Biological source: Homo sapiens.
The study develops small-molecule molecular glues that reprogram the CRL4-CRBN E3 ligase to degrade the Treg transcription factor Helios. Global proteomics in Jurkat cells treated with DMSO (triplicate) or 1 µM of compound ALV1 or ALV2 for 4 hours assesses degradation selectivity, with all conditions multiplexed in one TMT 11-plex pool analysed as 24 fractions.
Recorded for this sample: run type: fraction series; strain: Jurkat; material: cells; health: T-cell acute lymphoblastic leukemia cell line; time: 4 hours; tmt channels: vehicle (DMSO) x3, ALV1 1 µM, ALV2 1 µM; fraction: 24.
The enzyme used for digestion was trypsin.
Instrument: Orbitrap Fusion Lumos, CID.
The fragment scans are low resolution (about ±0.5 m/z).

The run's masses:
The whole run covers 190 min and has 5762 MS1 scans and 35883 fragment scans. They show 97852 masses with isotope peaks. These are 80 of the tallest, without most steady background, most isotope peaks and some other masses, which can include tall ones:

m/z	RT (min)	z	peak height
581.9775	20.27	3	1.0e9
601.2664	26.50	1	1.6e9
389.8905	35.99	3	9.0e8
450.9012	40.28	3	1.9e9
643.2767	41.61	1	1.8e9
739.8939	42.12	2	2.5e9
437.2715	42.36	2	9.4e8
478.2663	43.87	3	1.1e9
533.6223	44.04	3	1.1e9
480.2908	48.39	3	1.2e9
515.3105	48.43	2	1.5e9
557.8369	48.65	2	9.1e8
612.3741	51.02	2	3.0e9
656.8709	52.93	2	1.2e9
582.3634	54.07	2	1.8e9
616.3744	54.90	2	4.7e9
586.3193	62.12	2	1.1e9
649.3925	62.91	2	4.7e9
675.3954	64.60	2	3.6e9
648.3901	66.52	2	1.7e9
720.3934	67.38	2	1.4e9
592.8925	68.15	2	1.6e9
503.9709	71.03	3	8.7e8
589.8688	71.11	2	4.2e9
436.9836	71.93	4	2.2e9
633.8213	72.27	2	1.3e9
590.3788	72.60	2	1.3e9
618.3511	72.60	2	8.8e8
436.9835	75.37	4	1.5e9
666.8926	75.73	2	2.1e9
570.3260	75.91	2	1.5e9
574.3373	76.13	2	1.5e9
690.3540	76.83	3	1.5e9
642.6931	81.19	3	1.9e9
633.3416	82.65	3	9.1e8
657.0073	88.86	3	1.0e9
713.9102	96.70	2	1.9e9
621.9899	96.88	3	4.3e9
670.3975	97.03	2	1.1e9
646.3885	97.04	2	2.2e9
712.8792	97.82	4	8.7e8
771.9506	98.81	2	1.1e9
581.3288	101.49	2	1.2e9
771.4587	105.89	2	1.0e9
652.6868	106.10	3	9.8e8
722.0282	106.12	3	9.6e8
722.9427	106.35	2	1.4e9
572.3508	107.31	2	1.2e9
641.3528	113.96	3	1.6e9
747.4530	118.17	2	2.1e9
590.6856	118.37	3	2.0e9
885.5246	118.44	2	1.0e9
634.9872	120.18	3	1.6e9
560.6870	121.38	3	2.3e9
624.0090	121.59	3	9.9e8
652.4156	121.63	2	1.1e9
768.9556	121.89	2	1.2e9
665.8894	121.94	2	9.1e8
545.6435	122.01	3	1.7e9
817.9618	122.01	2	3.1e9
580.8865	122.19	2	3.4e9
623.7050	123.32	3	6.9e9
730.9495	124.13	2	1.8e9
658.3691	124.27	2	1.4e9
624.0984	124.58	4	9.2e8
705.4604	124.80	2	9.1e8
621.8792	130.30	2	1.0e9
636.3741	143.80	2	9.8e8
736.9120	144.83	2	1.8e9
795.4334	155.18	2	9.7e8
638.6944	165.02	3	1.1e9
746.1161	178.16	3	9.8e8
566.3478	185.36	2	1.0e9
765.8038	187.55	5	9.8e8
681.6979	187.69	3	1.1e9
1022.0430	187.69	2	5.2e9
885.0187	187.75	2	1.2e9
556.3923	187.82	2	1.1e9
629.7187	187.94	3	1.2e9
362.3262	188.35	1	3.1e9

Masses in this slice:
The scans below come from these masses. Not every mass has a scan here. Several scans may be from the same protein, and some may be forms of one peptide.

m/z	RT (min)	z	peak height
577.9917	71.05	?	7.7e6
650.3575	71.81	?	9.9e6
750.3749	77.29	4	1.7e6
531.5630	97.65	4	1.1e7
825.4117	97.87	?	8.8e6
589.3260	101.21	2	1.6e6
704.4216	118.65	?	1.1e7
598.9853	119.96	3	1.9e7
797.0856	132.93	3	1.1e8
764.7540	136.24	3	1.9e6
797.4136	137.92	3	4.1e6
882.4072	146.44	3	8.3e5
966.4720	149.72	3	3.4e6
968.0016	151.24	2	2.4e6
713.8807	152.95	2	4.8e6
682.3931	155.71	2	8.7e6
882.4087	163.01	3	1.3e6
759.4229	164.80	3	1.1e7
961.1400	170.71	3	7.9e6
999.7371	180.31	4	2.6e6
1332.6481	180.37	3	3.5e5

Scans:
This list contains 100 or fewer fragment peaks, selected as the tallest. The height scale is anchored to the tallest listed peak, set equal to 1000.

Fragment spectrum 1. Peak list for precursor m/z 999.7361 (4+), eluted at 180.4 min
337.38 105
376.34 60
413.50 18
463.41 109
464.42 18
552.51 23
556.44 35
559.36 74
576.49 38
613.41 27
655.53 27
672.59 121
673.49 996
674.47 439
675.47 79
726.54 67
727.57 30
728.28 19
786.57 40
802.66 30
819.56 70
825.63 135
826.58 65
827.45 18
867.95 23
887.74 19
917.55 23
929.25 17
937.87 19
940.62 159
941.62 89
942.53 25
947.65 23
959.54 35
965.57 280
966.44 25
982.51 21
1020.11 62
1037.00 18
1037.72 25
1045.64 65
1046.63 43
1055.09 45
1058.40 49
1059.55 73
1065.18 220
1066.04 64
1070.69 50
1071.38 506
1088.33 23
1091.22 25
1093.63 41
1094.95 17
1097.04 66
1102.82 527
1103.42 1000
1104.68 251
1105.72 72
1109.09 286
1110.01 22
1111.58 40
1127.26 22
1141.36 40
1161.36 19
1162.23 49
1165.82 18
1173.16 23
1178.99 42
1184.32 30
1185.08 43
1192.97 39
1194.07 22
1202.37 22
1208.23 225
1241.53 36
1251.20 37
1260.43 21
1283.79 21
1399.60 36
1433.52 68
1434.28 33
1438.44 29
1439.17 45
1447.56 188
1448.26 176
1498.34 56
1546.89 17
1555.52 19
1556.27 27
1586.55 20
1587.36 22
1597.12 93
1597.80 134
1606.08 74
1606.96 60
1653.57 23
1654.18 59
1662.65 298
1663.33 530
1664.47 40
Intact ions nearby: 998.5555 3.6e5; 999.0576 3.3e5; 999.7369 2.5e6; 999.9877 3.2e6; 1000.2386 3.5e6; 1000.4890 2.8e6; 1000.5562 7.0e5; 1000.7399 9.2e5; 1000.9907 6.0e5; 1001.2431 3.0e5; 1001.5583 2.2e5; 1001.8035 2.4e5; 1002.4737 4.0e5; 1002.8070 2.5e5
Interpretation: (tmt)-GGLVGLVDYPDDDEDDDEDEDK(tmt)EDTLPLSK(tmt)
Est. probability: 99%
Peaks accounted for: [(337.38, "y4++"), (376.34, "y1"), (463.41, "y2"), (464.42, "y2 13C"), (556.44, "b4"), (559.36, "y3-NH3"), (576.49, "y3"), (613.41, "b5"), (655.53, "y4-H2O"), (673.49, "y4"), (674.47, "y4 13C"), (726.54, "b6"), (727.57, "b6 13C"), (786.57, "y5"), (825.63, "b7"), (826.58, "b7 13C"), (940.62, "b8"), (941.62, "b8 13C"), (965.57, "y21+++"), (1283.79, "y18++"), (1447.56, "y21++"), (1597.12, "b25-H2O++ or b25-NH3++"), (1662.65, "b26++")]

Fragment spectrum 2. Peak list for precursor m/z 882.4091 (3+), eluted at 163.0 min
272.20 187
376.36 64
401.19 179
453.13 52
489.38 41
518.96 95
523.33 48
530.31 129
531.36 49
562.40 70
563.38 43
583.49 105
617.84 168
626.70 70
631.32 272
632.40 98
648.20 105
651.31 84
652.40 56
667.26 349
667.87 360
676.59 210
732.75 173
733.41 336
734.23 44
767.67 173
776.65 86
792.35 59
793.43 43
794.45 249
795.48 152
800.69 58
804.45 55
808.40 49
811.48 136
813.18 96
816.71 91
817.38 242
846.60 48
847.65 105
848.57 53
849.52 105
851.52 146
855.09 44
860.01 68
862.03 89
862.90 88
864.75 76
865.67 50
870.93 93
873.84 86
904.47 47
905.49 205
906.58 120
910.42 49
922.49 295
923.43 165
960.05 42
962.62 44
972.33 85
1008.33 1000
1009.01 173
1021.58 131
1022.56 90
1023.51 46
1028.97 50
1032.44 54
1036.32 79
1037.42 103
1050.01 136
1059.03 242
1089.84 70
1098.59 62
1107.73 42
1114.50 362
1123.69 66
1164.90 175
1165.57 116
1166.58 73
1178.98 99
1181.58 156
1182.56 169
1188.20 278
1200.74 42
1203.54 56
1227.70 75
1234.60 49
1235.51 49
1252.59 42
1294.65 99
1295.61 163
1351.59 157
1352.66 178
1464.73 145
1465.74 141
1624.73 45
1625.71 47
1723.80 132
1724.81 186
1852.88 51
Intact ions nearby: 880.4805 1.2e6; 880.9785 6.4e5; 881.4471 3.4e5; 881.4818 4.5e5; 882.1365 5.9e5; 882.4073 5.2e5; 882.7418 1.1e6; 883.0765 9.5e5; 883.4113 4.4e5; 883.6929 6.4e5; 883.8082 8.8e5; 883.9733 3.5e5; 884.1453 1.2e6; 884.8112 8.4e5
Interpretation: (tmt)-GDM(ox)DQIMESVLC(cam)VQYTEEPR
Est. probability: 95%
Peaks accounted for: [(272.20, "y2"), (401.19, "y3"), (518.96, "b7++"), (530.31, "y4"), (583.49, "b8++"), (631.32, "y5"), (632.40, "y5 13C"), (648.20, "y10++"), (667.26, "b10-H2O++"), (676.59, "b10++"), (792.35, "b5"), (794.45, "y6"), (795.48, "y6 13C"), (813.18, "b12++"), (870.93, "y14++"), (904.47, "y7-H2O"), (905.49, "b6"), (906.58, "b6 13C"), (922.49, "y7"), (923.43, "y7 13C"), (1008.33, "b15++"), (1021.58, "y8"), (1022.56, "y8 13C"), (1165.57, "b8"), (1166.58, "b8 13C"), (1181.58, "y9"), (1234.60, "b9-H2O"), (1252.59, "b9"), (1294.65, "y10"), (1351.59, "b10"), (1464.73, "b11"), (1465.74, "b11 13C"), (1624.73, "b12"), (1625.71, "b12 13C"), (1723.80, "b13")]

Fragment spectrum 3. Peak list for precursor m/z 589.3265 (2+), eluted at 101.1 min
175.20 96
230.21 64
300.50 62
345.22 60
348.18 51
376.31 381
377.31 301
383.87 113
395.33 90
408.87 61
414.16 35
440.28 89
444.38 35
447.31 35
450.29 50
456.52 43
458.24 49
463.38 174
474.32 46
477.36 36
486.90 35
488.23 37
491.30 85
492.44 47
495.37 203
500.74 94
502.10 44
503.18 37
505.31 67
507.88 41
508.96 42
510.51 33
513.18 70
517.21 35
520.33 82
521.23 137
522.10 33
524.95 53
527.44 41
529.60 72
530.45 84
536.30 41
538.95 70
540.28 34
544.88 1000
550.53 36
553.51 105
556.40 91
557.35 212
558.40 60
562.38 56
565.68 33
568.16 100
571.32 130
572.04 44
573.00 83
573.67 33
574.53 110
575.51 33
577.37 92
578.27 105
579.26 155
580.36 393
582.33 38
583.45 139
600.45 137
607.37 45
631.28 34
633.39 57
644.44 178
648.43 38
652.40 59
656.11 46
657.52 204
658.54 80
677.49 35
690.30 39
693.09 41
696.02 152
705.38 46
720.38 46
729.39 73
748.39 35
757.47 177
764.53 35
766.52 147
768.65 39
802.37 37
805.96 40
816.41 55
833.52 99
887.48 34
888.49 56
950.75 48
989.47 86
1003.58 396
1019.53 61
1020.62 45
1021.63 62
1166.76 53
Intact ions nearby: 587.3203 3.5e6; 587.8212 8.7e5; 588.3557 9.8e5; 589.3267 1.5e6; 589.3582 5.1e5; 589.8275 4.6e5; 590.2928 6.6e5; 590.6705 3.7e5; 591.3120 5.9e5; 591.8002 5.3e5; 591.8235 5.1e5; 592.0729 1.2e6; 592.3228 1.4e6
Interpretation: (tmt)-DLSVLMDR
Est. probability: 99%
Peaks accounted for: [(175.20, "y1"), (345.22, "b1"), (440.28, "b2-H2O"), (458.24, "b2"), (527.44, "b3-H2O"), (580.36, "parent-H2O++"), (633.39, "y5"), (644.44, "b4"), (720.38, "y6"), (757.47, "b5"), (833.52, "y7"), (888.49, "b6"), (1003.58, "b7")]

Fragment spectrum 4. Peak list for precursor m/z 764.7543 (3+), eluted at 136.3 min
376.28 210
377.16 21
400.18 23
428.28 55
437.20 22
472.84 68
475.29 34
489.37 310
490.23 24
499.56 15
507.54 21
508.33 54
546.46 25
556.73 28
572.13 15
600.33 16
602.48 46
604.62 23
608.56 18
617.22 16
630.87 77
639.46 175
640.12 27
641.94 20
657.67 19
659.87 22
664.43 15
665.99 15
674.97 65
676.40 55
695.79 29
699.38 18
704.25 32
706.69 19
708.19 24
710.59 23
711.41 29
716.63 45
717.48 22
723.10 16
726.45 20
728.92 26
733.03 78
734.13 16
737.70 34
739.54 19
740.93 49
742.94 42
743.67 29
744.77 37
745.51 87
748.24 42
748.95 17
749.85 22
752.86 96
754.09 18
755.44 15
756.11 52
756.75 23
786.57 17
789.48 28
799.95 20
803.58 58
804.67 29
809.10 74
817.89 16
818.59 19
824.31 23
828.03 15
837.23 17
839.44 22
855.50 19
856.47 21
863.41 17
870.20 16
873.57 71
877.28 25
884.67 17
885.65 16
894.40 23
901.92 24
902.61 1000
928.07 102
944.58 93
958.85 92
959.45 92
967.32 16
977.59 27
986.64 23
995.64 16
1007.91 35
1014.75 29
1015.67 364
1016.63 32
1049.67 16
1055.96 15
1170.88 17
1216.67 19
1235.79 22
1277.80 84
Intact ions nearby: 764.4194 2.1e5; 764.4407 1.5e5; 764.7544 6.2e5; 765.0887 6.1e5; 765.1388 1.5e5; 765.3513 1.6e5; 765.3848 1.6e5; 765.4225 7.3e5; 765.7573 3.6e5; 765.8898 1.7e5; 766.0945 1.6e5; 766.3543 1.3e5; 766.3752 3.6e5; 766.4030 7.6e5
Interpretation: (tmt)-QQNSSVAAPMM(ox)VSNILK(tmt)
Est. probability: 80%
Also possible: (tmt)-QQNSSVAAPM(ox)MVSNILK(tmt) (confidence 20%)
Peaks accounted for (best match): [(376.28, "y1"), (377.16, "y1 13C"), (489.37, "y2"), (490.23, "y2 13C"), (508.33, "b8++"), (602.48, "y3"), (639.46, "y9++"), (674.97, "y10++"), (710.59, "y11++"), (716.63, "y4"), (717.48, "y4 13C"), (745.51, "b12++"), (856.47, "b6-NH3"), (873.57, "b6"), (902.61, "y6"), (944.58, "b7"), (958.85, "b16++ or y16-H2O++"), (1015.67, "b8"), (1016.63, "b8 13C"), (1277.80, "y9")]

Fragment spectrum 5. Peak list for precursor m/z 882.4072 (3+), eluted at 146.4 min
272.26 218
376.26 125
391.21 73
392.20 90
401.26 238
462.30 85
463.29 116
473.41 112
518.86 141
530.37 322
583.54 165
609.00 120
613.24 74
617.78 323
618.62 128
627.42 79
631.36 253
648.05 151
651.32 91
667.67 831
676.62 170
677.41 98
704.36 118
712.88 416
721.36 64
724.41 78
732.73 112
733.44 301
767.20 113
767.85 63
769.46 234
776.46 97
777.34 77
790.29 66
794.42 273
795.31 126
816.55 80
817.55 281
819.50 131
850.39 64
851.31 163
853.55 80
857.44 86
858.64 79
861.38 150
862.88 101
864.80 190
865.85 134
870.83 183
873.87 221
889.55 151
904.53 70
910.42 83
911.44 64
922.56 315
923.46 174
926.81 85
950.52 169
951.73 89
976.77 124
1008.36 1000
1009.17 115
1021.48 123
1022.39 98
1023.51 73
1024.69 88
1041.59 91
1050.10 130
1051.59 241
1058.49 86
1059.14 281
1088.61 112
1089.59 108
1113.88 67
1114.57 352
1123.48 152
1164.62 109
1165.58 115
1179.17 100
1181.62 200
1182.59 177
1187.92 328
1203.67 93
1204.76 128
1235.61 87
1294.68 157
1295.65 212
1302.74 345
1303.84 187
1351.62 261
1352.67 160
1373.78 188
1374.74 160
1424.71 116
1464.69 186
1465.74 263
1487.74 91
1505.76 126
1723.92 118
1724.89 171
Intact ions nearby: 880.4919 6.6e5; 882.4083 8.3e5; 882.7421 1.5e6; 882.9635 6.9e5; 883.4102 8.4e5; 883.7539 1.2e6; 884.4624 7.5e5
Same precursor as scan 2, but 17 min earlier. A modification may sit on another residue here, which would move the fragments between the two sites. The peaks in common include that scan's y4, y5, y6, y7, y8, y9, y10 and y10++.
Interpretation: (tmt)-GDMDQIM(ox)ESVLC(cam)VQYTEEPR
Est. probability: 95%
Also possible: (tmt)-GDM(ox)DQIMESVLC(cam)VQYTEEPR (confidence 5%)
Peaks accounted for (best match): [(272.26, "y2"), (401.26, "y3"), (530.37, "y4"), (613.24, "y5-H2O"), (631.36, "y5"), (648.05, "y10++"), (667.67, "b10-H2O++"), (676.62, "b10++"), (776.46, "b5 or y6-H2O"), (794.42, "y6"), (795.31, "y6 13C"), (853.55, "b13-H2O++"), (889.55, "b6"), (904.53, "y7-H2O"), (922.56, "y7"), (923.46, "y7 13C"), (1008.36, "b15++"), (1021.48, "y8"), (1022.39, "y8 13C"), (1058.49, "b16++"), (1165.58, "b8"), (1181.62, "y9"), (1182.59, "y9 13C"), (1187.92, "b18++"), (1235.61, "b9-NH3"), (1294.68, "y10"), (1351.62, "b10"), (1352.67, "b10 13C"), (1464.69, "b11"), (1723.92, "b13")]

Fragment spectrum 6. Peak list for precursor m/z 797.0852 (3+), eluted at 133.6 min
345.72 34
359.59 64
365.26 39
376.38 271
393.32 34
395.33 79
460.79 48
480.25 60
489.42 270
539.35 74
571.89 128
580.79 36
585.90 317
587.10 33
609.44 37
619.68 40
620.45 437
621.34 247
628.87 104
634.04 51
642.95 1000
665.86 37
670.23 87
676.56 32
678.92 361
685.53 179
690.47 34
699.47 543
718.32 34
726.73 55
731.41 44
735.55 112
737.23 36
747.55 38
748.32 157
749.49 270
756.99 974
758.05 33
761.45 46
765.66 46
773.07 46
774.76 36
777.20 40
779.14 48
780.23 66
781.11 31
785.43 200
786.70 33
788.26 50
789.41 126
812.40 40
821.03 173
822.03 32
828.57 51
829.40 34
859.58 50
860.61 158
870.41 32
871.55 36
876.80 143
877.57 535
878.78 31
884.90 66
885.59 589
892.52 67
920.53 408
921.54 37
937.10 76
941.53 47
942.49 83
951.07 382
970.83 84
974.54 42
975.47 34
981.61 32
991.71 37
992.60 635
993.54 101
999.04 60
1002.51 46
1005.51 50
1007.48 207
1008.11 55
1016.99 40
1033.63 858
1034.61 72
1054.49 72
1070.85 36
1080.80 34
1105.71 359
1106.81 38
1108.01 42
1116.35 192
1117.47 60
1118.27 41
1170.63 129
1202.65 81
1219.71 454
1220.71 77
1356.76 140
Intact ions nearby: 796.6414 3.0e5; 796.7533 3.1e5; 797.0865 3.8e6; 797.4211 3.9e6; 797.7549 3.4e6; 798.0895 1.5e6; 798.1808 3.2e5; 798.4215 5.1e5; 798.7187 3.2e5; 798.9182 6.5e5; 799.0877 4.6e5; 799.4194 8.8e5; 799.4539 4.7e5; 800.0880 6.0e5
Interpretation: (tmt)-YNNPAMLHNIDQEMLK(tmt)
Est. probability: 99%
Peaks accounted for: [(365.26, "a1"), (376.38, "y1"), (393.32, "b1"), (489.42, "y2"), (585.90, "b8++"), (620.45, "y3"), (642.95, "b9++"), (678.92, "y9++"), (699.47, "b10++"), (735.55, "y10++"), (749.49, "y4"), (756.99, "b11++"), (789.41, "b5"), (821.03, "b12++"), (859.58, "y5-H2O"), (860.61, "y5-NH3"), (877.57, "y5"), (920.53, "b6"), (921.54, "b6 13C"), (951.07, "b14++"), (974.54, "y6-H2O"), (992.60, "y6"), (993.54, "y6 13C"), (1007.48, "b15++"), (1033.63, "b7"), (1034.61, "b7 13C"), (1105.71, "y7"), (1106.81, "y7 13C"), (1170.63, "b8"), (1202.65, "y8-NH3"), (1219.71, "y8"), (1220.71, "y8 13C"), (1356.76, "y9")]

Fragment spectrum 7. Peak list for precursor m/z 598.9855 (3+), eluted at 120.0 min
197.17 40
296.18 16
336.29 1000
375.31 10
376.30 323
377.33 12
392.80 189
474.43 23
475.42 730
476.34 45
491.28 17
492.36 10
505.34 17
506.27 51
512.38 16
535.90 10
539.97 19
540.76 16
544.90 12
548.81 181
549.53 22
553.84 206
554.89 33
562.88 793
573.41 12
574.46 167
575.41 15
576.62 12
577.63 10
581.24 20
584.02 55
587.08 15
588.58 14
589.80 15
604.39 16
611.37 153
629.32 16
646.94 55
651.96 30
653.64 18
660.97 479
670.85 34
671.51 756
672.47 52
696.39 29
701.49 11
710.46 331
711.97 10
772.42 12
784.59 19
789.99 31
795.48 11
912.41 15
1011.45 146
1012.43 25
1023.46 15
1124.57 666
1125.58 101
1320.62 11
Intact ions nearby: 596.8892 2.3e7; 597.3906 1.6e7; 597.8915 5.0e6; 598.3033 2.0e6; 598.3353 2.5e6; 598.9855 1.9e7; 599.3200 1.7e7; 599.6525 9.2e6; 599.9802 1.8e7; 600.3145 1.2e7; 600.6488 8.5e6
Interpretation: TDDC(cam)HPWVLPVVK(tmt)
Est. probability: 99%
Peaks accounted for: [(336.29, "y4++"), (376.30, "y1"), (377.33, "y1 13C"), (392.80, "y5++"), (475.42, "y2"), (476.34, "y2 13C"), (506.27, "b8++"), (553.84, "b9-H2O++"), (562.88, "b9++"), (574.46, "y3"), (575.41, "y3 13C"), (584.02, "y8++"), (611.37, "b10++"), (651.96, "b11-H2O++"), (660.97, "b11++"), (671.51, "y4"), (672.47, "y4 13C"), (710.46, "b12++"), (789.99, "y11++"), (912.41, "b7"), (1011.45, "b8"), (1012.43, "b8 13C"), (1124.57, "b9"), (1125.58, "b9 13C"), (1320.62, "b11")]

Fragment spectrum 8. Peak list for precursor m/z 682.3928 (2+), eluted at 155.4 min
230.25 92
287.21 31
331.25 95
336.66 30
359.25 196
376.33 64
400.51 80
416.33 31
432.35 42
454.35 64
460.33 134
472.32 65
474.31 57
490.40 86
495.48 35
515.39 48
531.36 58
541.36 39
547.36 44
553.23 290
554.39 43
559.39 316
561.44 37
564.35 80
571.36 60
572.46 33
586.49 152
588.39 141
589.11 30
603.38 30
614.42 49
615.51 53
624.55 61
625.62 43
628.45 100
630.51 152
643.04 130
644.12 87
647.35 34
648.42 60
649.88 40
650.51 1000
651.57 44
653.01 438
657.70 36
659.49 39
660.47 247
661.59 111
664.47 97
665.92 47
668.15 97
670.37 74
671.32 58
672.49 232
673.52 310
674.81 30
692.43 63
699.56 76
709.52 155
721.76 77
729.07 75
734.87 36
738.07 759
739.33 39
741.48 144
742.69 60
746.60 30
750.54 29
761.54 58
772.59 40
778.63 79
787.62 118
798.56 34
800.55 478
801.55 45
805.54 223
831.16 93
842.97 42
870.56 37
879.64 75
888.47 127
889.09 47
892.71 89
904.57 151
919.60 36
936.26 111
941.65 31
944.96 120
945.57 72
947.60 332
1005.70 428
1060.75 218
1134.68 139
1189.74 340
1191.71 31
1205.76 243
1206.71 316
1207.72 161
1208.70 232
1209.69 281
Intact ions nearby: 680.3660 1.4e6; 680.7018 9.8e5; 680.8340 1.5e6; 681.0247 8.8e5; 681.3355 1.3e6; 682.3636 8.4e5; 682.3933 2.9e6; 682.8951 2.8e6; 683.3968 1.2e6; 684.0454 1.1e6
Interpretation: (tmt)-ETVIQFLER
Est. probability: 99%
Peaks accounted for: [(287.21, "y2-NH3"), (331.25, "a1"), (359.25, "b1"), (432.35, "a2"), (460.33, "b2"), (531.36, "a3"), (541.36, "b3-H2O"), (547.36, "y4-NH3"), (559.39, "b3"), (564.35, "y4"), (672.49, "b4"), (673.52, "parent-H2O++"), (692.43, "y5"), (772.59, "a5"), (800.55, "b5"), (801.55, "b5 13C"), (805.54, "y6"), (904.57, "y7"), (919.60, "a6"), (947.60, "b6"), (1005.70, "y8"), (1060.75, "b7"), (1189.74, "b8")]

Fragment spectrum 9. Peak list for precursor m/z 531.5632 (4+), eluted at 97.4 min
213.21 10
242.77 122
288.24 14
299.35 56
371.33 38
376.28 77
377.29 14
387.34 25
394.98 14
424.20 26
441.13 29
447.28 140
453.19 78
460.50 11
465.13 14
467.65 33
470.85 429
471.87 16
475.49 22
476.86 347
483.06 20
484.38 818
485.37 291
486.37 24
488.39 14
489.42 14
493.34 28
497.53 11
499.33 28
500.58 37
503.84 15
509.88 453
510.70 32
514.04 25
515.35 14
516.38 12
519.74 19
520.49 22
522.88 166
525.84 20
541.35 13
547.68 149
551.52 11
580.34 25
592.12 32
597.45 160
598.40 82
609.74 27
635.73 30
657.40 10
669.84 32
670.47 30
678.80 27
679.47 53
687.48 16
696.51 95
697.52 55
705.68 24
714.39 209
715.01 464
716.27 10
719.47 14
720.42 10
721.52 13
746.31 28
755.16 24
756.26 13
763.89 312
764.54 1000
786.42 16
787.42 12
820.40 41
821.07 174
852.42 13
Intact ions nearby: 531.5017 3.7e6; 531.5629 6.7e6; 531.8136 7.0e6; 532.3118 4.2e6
Interpretation: (tmt)-SHFTRPAGVSSAVIPVLR
Est. probability: 99%
Peaks accounted for: [(242.77, "y4++"), (387.34, "y3"), (447.28, "b11-H2O+++ or b11-NH3+++"), (476.86, "b12+++"), (484.38, "y4"), (485.37, "y4 13C"), (509.88, "b13+++"), (547.68, "b14+++"), (597.45, "y5"), (598.40, "y5 13C"), (696.51, "y6"), (697.52, "y6 13C"), (714.39, "b12++"), (763.89, "b13++")]

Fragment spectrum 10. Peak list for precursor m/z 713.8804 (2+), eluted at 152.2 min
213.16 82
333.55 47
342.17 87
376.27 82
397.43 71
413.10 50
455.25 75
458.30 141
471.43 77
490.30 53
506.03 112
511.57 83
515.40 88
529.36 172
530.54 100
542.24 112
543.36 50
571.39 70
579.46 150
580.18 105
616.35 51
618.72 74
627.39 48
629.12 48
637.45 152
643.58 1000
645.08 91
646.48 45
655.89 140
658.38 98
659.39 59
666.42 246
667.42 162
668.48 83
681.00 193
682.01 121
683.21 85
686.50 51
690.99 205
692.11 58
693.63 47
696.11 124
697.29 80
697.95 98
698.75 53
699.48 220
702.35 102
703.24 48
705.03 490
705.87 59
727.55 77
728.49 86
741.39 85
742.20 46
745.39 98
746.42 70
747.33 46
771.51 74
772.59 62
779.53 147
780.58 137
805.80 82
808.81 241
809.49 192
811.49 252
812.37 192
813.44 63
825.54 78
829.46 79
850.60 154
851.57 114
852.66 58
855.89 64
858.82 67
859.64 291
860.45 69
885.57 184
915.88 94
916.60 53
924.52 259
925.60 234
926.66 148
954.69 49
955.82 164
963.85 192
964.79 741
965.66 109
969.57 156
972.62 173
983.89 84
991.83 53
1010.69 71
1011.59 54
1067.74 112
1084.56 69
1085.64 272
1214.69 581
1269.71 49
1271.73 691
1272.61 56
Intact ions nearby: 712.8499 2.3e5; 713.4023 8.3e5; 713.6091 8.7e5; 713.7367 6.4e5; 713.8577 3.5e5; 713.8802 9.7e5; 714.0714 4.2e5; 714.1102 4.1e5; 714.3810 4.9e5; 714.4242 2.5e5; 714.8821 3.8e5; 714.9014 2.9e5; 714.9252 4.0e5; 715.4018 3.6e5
Interpretation: (tmt)-LDLQWSLEGH
Est. probability: 99%
Peaks accounted for: [(213.16, "y2"), (342.17, "y3"), (455.25, "y4"), (458.30, "b2"), (542.24, "y5"), (571.39, "b3"), (699.48, "b4"), (705.03, "parent-H2O++"), (728.49, "y6"), (885.57, "b5"), (954.69, "b6-H2O"), (969.57, "y8"), (972.62, "b6"), (1067.74, "b7-H2O"), (1084.56, "y9"), (1085.64, "b7"), (1214.69, "b8"), (1271.73, "b9"), (1272.61, "b9 13C")]

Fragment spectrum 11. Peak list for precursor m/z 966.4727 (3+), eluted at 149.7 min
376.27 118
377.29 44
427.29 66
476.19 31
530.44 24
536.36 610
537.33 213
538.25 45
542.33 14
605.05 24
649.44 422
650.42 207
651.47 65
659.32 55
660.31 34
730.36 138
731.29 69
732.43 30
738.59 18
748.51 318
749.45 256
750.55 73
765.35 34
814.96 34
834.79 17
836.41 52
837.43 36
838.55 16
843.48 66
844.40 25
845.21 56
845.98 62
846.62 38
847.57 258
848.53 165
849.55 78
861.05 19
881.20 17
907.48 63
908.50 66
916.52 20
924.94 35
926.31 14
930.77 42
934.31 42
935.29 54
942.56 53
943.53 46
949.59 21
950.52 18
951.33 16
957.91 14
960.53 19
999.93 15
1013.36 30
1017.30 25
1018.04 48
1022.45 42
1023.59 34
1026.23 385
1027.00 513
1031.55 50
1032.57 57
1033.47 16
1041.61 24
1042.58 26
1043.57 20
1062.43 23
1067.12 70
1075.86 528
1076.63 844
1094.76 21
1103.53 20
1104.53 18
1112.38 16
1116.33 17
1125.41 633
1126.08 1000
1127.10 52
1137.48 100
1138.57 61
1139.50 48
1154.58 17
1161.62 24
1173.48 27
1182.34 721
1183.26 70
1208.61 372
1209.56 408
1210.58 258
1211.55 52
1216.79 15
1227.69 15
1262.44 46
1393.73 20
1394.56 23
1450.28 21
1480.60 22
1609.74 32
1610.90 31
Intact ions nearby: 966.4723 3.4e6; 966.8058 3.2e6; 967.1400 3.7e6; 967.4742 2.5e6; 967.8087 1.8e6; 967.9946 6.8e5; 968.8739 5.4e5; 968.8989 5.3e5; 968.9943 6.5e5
Interpretation: (tmt)-M(ox)VC(cam)EAADDAPSSEEEAIVVLC(cam)K(tmt)
Est. probability: 99%
Peaks accounted for: [(376.27, "y1"), (536.36, "y2"), (537.33, "y2 13C"), (649.44, "y3"), (650.42, "y3 13C"), (730.36, "y4-H2O"), (731.29, "y4-H2O 13C"), (748.51, "y4"), (765.35, "b4"), (836.41, "b5"), (837.43, "b5 13C"), (847.57, "y5"), (848.53, "y5 13C"), (907.48, "b6"), (924.94, "b15-H2O++"), (1022.45, "b7"), (1023.59, "b7 13C"), (1026.23, "b17++"), (1075.86, "b18++"), (1125.41, "b19++"), (1137.48, "b8"), (1138.57, "b8 13C"), (1208.61, "b9")]

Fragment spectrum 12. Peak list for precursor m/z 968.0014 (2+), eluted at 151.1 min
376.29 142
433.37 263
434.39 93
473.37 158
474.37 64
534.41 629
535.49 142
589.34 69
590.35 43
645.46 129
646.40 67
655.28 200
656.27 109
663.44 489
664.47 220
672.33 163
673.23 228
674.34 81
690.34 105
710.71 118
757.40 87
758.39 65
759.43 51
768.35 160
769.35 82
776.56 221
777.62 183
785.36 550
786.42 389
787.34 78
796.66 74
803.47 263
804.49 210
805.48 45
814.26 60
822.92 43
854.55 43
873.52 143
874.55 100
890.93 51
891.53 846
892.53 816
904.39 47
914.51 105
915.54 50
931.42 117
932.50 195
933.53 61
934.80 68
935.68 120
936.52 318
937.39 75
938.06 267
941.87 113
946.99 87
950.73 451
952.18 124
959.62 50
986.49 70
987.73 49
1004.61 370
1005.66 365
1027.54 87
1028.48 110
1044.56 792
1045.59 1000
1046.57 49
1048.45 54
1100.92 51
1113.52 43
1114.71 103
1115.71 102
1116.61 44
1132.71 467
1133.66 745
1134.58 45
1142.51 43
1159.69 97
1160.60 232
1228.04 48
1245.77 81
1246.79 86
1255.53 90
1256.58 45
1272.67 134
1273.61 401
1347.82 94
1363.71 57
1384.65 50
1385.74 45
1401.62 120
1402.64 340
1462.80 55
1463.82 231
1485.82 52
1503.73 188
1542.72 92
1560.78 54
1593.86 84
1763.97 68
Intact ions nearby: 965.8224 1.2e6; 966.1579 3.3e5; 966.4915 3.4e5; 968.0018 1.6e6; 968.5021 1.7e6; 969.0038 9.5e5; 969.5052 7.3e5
Interpretation: unassigned

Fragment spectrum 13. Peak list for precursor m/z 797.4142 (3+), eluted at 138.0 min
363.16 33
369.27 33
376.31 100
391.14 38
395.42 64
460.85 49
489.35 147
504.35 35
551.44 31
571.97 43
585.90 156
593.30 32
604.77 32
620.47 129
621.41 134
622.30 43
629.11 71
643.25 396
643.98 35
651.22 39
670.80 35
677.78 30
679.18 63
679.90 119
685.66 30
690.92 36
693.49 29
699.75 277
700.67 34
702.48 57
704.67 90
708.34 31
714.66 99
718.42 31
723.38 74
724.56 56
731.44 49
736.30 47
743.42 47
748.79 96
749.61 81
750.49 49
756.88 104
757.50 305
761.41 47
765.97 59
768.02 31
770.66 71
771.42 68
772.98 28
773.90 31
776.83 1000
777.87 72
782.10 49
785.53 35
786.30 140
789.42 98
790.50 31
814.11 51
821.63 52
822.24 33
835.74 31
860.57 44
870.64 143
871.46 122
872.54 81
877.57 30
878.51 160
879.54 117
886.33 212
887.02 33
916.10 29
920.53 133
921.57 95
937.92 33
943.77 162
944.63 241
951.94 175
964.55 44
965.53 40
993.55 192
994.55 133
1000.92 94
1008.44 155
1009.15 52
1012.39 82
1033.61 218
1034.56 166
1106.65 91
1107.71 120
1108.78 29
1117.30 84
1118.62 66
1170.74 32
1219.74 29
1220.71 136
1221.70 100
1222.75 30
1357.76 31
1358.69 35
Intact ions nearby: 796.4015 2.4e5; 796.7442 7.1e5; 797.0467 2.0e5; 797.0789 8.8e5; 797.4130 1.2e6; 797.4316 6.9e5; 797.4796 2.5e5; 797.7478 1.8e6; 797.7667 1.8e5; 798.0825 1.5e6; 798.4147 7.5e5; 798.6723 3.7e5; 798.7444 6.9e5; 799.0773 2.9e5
Compared with scan 6, the neutral mass is about 0.99 Da heavier. Recurring here: scan 6's b7, b8, b8++, b9++, b10++, b11++, y1 and y3.
Interpretation: (tmt)-YNNPAMLHNIDQ(deam)EMLK(tmt)
Est. probability: 90%
Also possible: (tmt)-YNNPAMLHN(deam)IDQEMLK(tmt) (confidence 5%)
Peaks accounted for (best match): [(376.31, "y1"), (489.35, "y2 or b2-H2O"), (585.90, "b8++"), (620.47, "y3"), (621.41, "b3"), (622.30, "b3 13C"), (643.25, "b9++"), (699.75, "b10++"), (718.42, "b4"), (756.88, "b11++"), (789.42, "b5"), (790.50, "b5 13C"), (821.63, "b12++"), (860.57, "y5-H2O"), (878.51, "y5"), (886.33, "b13++"), (920.53, "b6"), (921.57, "b6 13C"), (951.94, "b14++"), (993.55, "y6"), (994.55, "y6 13C"), (1008.44, "b15++"), (1033.61, "b7"), (1034.56, "b7 13C"), (1106.65, "y7"), (1170.74, "b8"), (1220.71, "y8"), (1221.70, "y8 13C"), (1357.76, "y9")]

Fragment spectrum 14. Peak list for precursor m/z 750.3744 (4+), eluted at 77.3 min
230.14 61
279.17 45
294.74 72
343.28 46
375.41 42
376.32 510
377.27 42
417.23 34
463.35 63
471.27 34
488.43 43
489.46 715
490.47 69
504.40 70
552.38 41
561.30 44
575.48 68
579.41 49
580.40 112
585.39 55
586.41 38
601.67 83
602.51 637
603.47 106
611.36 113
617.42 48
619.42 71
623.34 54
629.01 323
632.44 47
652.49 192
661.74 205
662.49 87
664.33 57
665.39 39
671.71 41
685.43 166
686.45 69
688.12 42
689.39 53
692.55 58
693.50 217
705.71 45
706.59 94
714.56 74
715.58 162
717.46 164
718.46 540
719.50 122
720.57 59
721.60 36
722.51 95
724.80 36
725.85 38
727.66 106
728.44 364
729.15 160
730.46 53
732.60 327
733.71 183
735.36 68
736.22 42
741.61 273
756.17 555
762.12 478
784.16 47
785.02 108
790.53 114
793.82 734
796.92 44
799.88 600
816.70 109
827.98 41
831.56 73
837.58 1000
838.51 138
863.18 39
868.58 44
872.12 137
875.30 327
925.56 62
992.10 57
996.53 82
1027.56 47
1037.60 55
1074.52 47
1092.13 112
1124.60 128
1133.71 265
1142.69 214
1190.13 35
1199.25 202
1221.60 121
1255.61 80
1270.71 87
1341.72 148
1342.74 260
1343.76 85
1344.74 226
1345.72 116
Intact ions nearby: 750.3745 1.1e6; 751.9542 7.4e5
Interpretation: (tmt)-RSDGPPAAC(cam)DAHQC(cam)DDAETILLK(tmt)
Est. probability: 99%
Peaks accounted for: [(294.74, "b3++"), (376.32, "y1"), (377.27, "y1 13C"), (489.46, "y2"), (490.47, "y2 13C"), (602.51, "y3"), (603.47, "y3 13C"), (629.01, "b10++"), (661.74, "b16+++"), (664.33, "b11++"), (685.43, "b17+++"), (715.58, "y4"), (728.44, "b18+++"), (732.60, "b12++"), (762.12, "b19+++"), (796.92, "b13++"), (799.88, "b20+++"), (816.70, "y5"), (837.58, "b21+++"), (872.12, "y13++ or y22+++"), (875.30, "b22+++"), (992.10, "b16++"), (1027.56, "b17++"), (1092.13, "b18++"), (1124.60, "b9-NH3"), (1133.71, "b19-H2O++"), (1142.69, "b19++"), (1199.25, "b20++")]

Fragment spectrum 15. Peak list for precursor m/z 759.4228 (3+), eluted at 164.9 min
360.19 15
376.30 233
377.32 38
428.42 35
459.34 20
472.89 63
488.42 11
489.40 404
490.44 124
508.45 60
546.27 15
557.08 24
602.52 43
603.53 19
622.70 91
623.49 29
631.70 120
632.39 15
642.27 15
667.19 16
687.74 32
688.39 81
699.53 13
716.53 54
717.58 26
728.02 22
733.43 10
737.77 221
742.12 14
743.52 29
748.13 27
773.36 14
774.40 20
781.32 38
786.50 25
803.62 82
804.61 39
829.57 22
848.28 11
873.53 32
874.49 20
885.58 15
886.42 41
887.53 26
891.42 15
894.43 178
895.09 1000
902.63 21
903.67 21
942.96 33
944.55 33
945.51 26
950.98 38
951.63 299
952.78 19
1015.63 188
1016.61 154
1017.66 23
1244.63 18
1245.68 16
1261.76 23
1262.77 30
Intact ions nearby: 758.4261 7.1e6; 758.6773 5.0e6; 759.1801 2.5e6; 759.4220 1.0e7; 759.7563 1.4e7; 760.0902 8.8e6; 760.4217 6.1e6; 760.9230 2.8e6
Interpretation: (tmt)-QQNSSVAAPMMVSNILK(tmt)
Est. probability: 99%
Peaks accounted for: [(376.30, "y1"), (377.32, "y1 13C"), (489.40, "y2"), (490.44, "y2 13C"), (557.08, "b9++"), (602.52, "y3"), (603.53, "y3 13C"), (622.70, "b10++ or y9-H2O++"), (631.70, "y9++"), (716.53, "y4"), (717.58, "y4 13C"), (737.77, "b12++"), (774.40, "b5"), (803.62, "y5"), (804.61, "y5 13C"), (873.53, "b6"), (874.49, "b6 13C"), (894.43, "b15++"), (902.63, "y6"), (944.55, "b7"), (945.51, "b7 13C"), (1015.63, "b8"), (1261.76, "y9")]

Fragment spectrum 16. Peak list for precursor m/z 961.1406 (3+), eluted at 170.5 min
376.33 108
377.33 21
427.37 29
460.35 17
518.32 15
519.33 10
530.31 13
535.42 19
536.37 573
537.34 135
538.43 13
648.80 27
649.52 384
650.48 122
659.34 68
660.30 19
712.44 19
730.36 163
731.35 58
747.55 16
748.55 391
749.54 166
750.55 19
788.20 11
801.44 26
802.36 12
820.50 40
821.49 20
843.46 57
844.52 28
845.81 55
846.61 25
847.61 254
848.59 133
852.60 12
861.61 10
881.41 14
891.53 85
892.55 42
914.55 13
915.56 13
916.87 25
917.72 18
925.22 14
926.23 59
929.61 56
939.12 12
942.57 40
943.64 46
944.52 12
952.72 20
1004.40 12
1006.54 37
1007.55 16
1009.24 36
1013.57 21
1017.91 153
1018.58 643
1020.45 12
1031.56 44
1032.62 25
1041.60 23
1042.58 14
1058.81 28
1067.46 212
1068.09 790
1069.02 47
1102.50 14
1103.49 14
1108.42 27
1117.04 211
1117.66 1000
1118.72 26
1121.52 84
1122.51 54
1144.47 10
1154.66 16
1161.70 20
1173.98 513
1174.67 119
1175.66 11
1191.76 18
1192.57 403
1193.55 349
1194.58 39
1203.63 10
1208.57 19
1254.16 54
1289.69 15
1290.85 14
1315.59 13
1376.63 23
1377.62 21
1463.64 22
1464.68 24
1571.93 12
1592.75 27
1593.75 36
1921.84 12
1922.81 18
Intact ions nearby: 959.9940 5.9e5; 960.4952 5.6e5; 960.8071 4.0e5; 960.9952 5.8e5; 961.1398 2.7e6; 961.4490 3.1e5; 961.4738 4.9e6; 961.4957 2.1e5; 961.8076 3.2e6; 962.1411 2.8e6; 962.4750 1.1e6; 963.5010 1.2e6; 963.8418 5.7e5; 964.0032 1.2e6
Relative to scan 11, the neutral mass is about 16.00 Da lighter. The peaks in common include that scan's y1, y2, y3, y4 and y5. Moved by the same mass: scan 11's b5 to 820.50, b6 to 891.53, b7 to 1006.54, b8 to 1121.52, b9 to 1192.57.
Interpretation: (tmt)-MVC(cam)EAADDAPSSEEEAIVVLC(cam)K(tmt)
Est. probability: 99%
Peaks accounted for: [(376.33, "y1"), (377.33, "y1 13C"), (536.37, "y2"), (537.34, "y2 13C"), (649.52, "y3"), (650.48, "y3 13C"), (748.55, "y4"), (749.54, "y4 13C"), (820.50, "b5"), (821.49, "b5 13C"), (845.81, "y13++"), (847.61, "y5"), (848.59, "y5 13C"), (891.53, "b6"), (892.55, "b6 13C"), (916.87, "b15-H2O++"), (926.23, "b15++"), (929.61, "y15-H2O++"), (943.64, "y6-NH3"), (944.52, "y6-NH3 13C"), (1006.54, "b7"), (1007.55, "b7 13C"), (1009.24, "b17-H2O++"), (1017.91, "b17++"), (1031.56, "y17++"), (1067.46, "b18++ or y18++"), (1117.04, "b19++"), (1121.52, "b8"), (1122.51, "b8 13C"), (1173.98, "b20++"), (1174.67, "b9-H2O"), (1175.66, "b9-H2O 13C"), (1192.57, "b9"), (1193.55, "b9 13C"), (1376.63, "b11"), (1377.62, "b11 13C"), (1463.64, "b12"), (1464.68, "b12 13C"), (1592.75, "b13"), (1921.84, "b16"), (1922.81, "b16 13C")]

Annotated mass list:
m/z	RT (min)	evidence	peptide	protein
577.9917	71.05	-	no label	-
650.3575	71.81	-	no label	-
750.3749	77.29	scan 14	(tmt)-RSDGPPAAC(cam)DAHQC(cam)DDAETILLK(tmt)	URB1
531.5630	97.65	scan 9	(tmt)-SHFTRPAGVSSAVIPVLR	URB1
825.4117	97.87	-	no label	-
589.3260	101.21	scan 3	(tmt)-DLSVLMDR	URB1
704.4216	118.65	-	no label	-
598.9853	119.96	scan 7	TDDC(cam)HPWVLPVVK(tmt)	GOT1
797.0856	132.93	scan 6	(tmt)-YNNPAMLHNIDQEMLK(tmt)	COPS3
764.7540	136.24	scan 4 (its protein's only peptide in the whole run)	(tmt)-QQNSSVAAPMM(ox)VSNILK(tmt) (site uncertain)	MED14 (rests on one peptide)
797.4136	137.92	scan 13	(tmt)-YNNPAMLHNIDQ(deam)EMLK(tmt) (site uncertain)	COPS3
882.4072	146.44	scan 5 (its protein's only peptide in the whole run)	(tmt)-GDMDQIM(ox)ESVLC(cam)VQYTEEPR (site uncertain)	DNAJC9 (rests on one peptide)
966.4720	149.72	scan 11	(tmt)-M(ox)VC(cam)EAADDAPSSEEEAIVVLC(cam)K(tmt)	URB1
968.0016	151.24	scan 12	no label	-
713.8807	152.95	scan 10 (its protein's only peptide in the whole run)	(tmt)-LDLQWSLEGH	SKIC8 (rests on one peptide)
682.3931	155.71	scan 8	(tmt)-ETVIQFLER	URB1
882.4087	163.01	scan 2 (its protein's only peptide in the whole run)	(tmt)-GDM(ox)DQIMESVLC(cam)VQYTEEPR	DNAJC9 (rests on one peptide)
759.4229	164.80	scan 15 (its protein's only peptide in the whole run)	(tmt)-QQNSSVAAPMMVSNILK(tmt)	MED14 (rests on one peptide)
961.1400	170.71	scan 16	(tmt)-MVC(cam)EAADDAPSSEEEAIVVLC(cam)K(tmt)	URB1
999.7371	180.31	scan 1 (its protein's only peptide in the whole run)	(tmt)-GGLVGLVDYPDDDEDDDEDEDK(tmt)EDTLPLSK(tmt)	PPP4R3A (rests on one peptide)
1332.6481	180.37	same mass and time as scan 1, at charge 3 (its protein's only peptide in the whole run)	(tmt)-GGLVGLVDYPDDDEDDDEDEDK(tmt)EDTLPLSK(tmt)	PPP4R3A (rests on one peptide)

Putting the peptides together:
- Scans 3, 8, 9, 11, 14 and 16: 5 peptides of Nucleolar pre-ribosomal-associated protein 1 (URB1, O60287). These scans cover residues 533-555, 694-702, 1282-1299, 1337-1344 and 2241-2262 of its 2271 residues.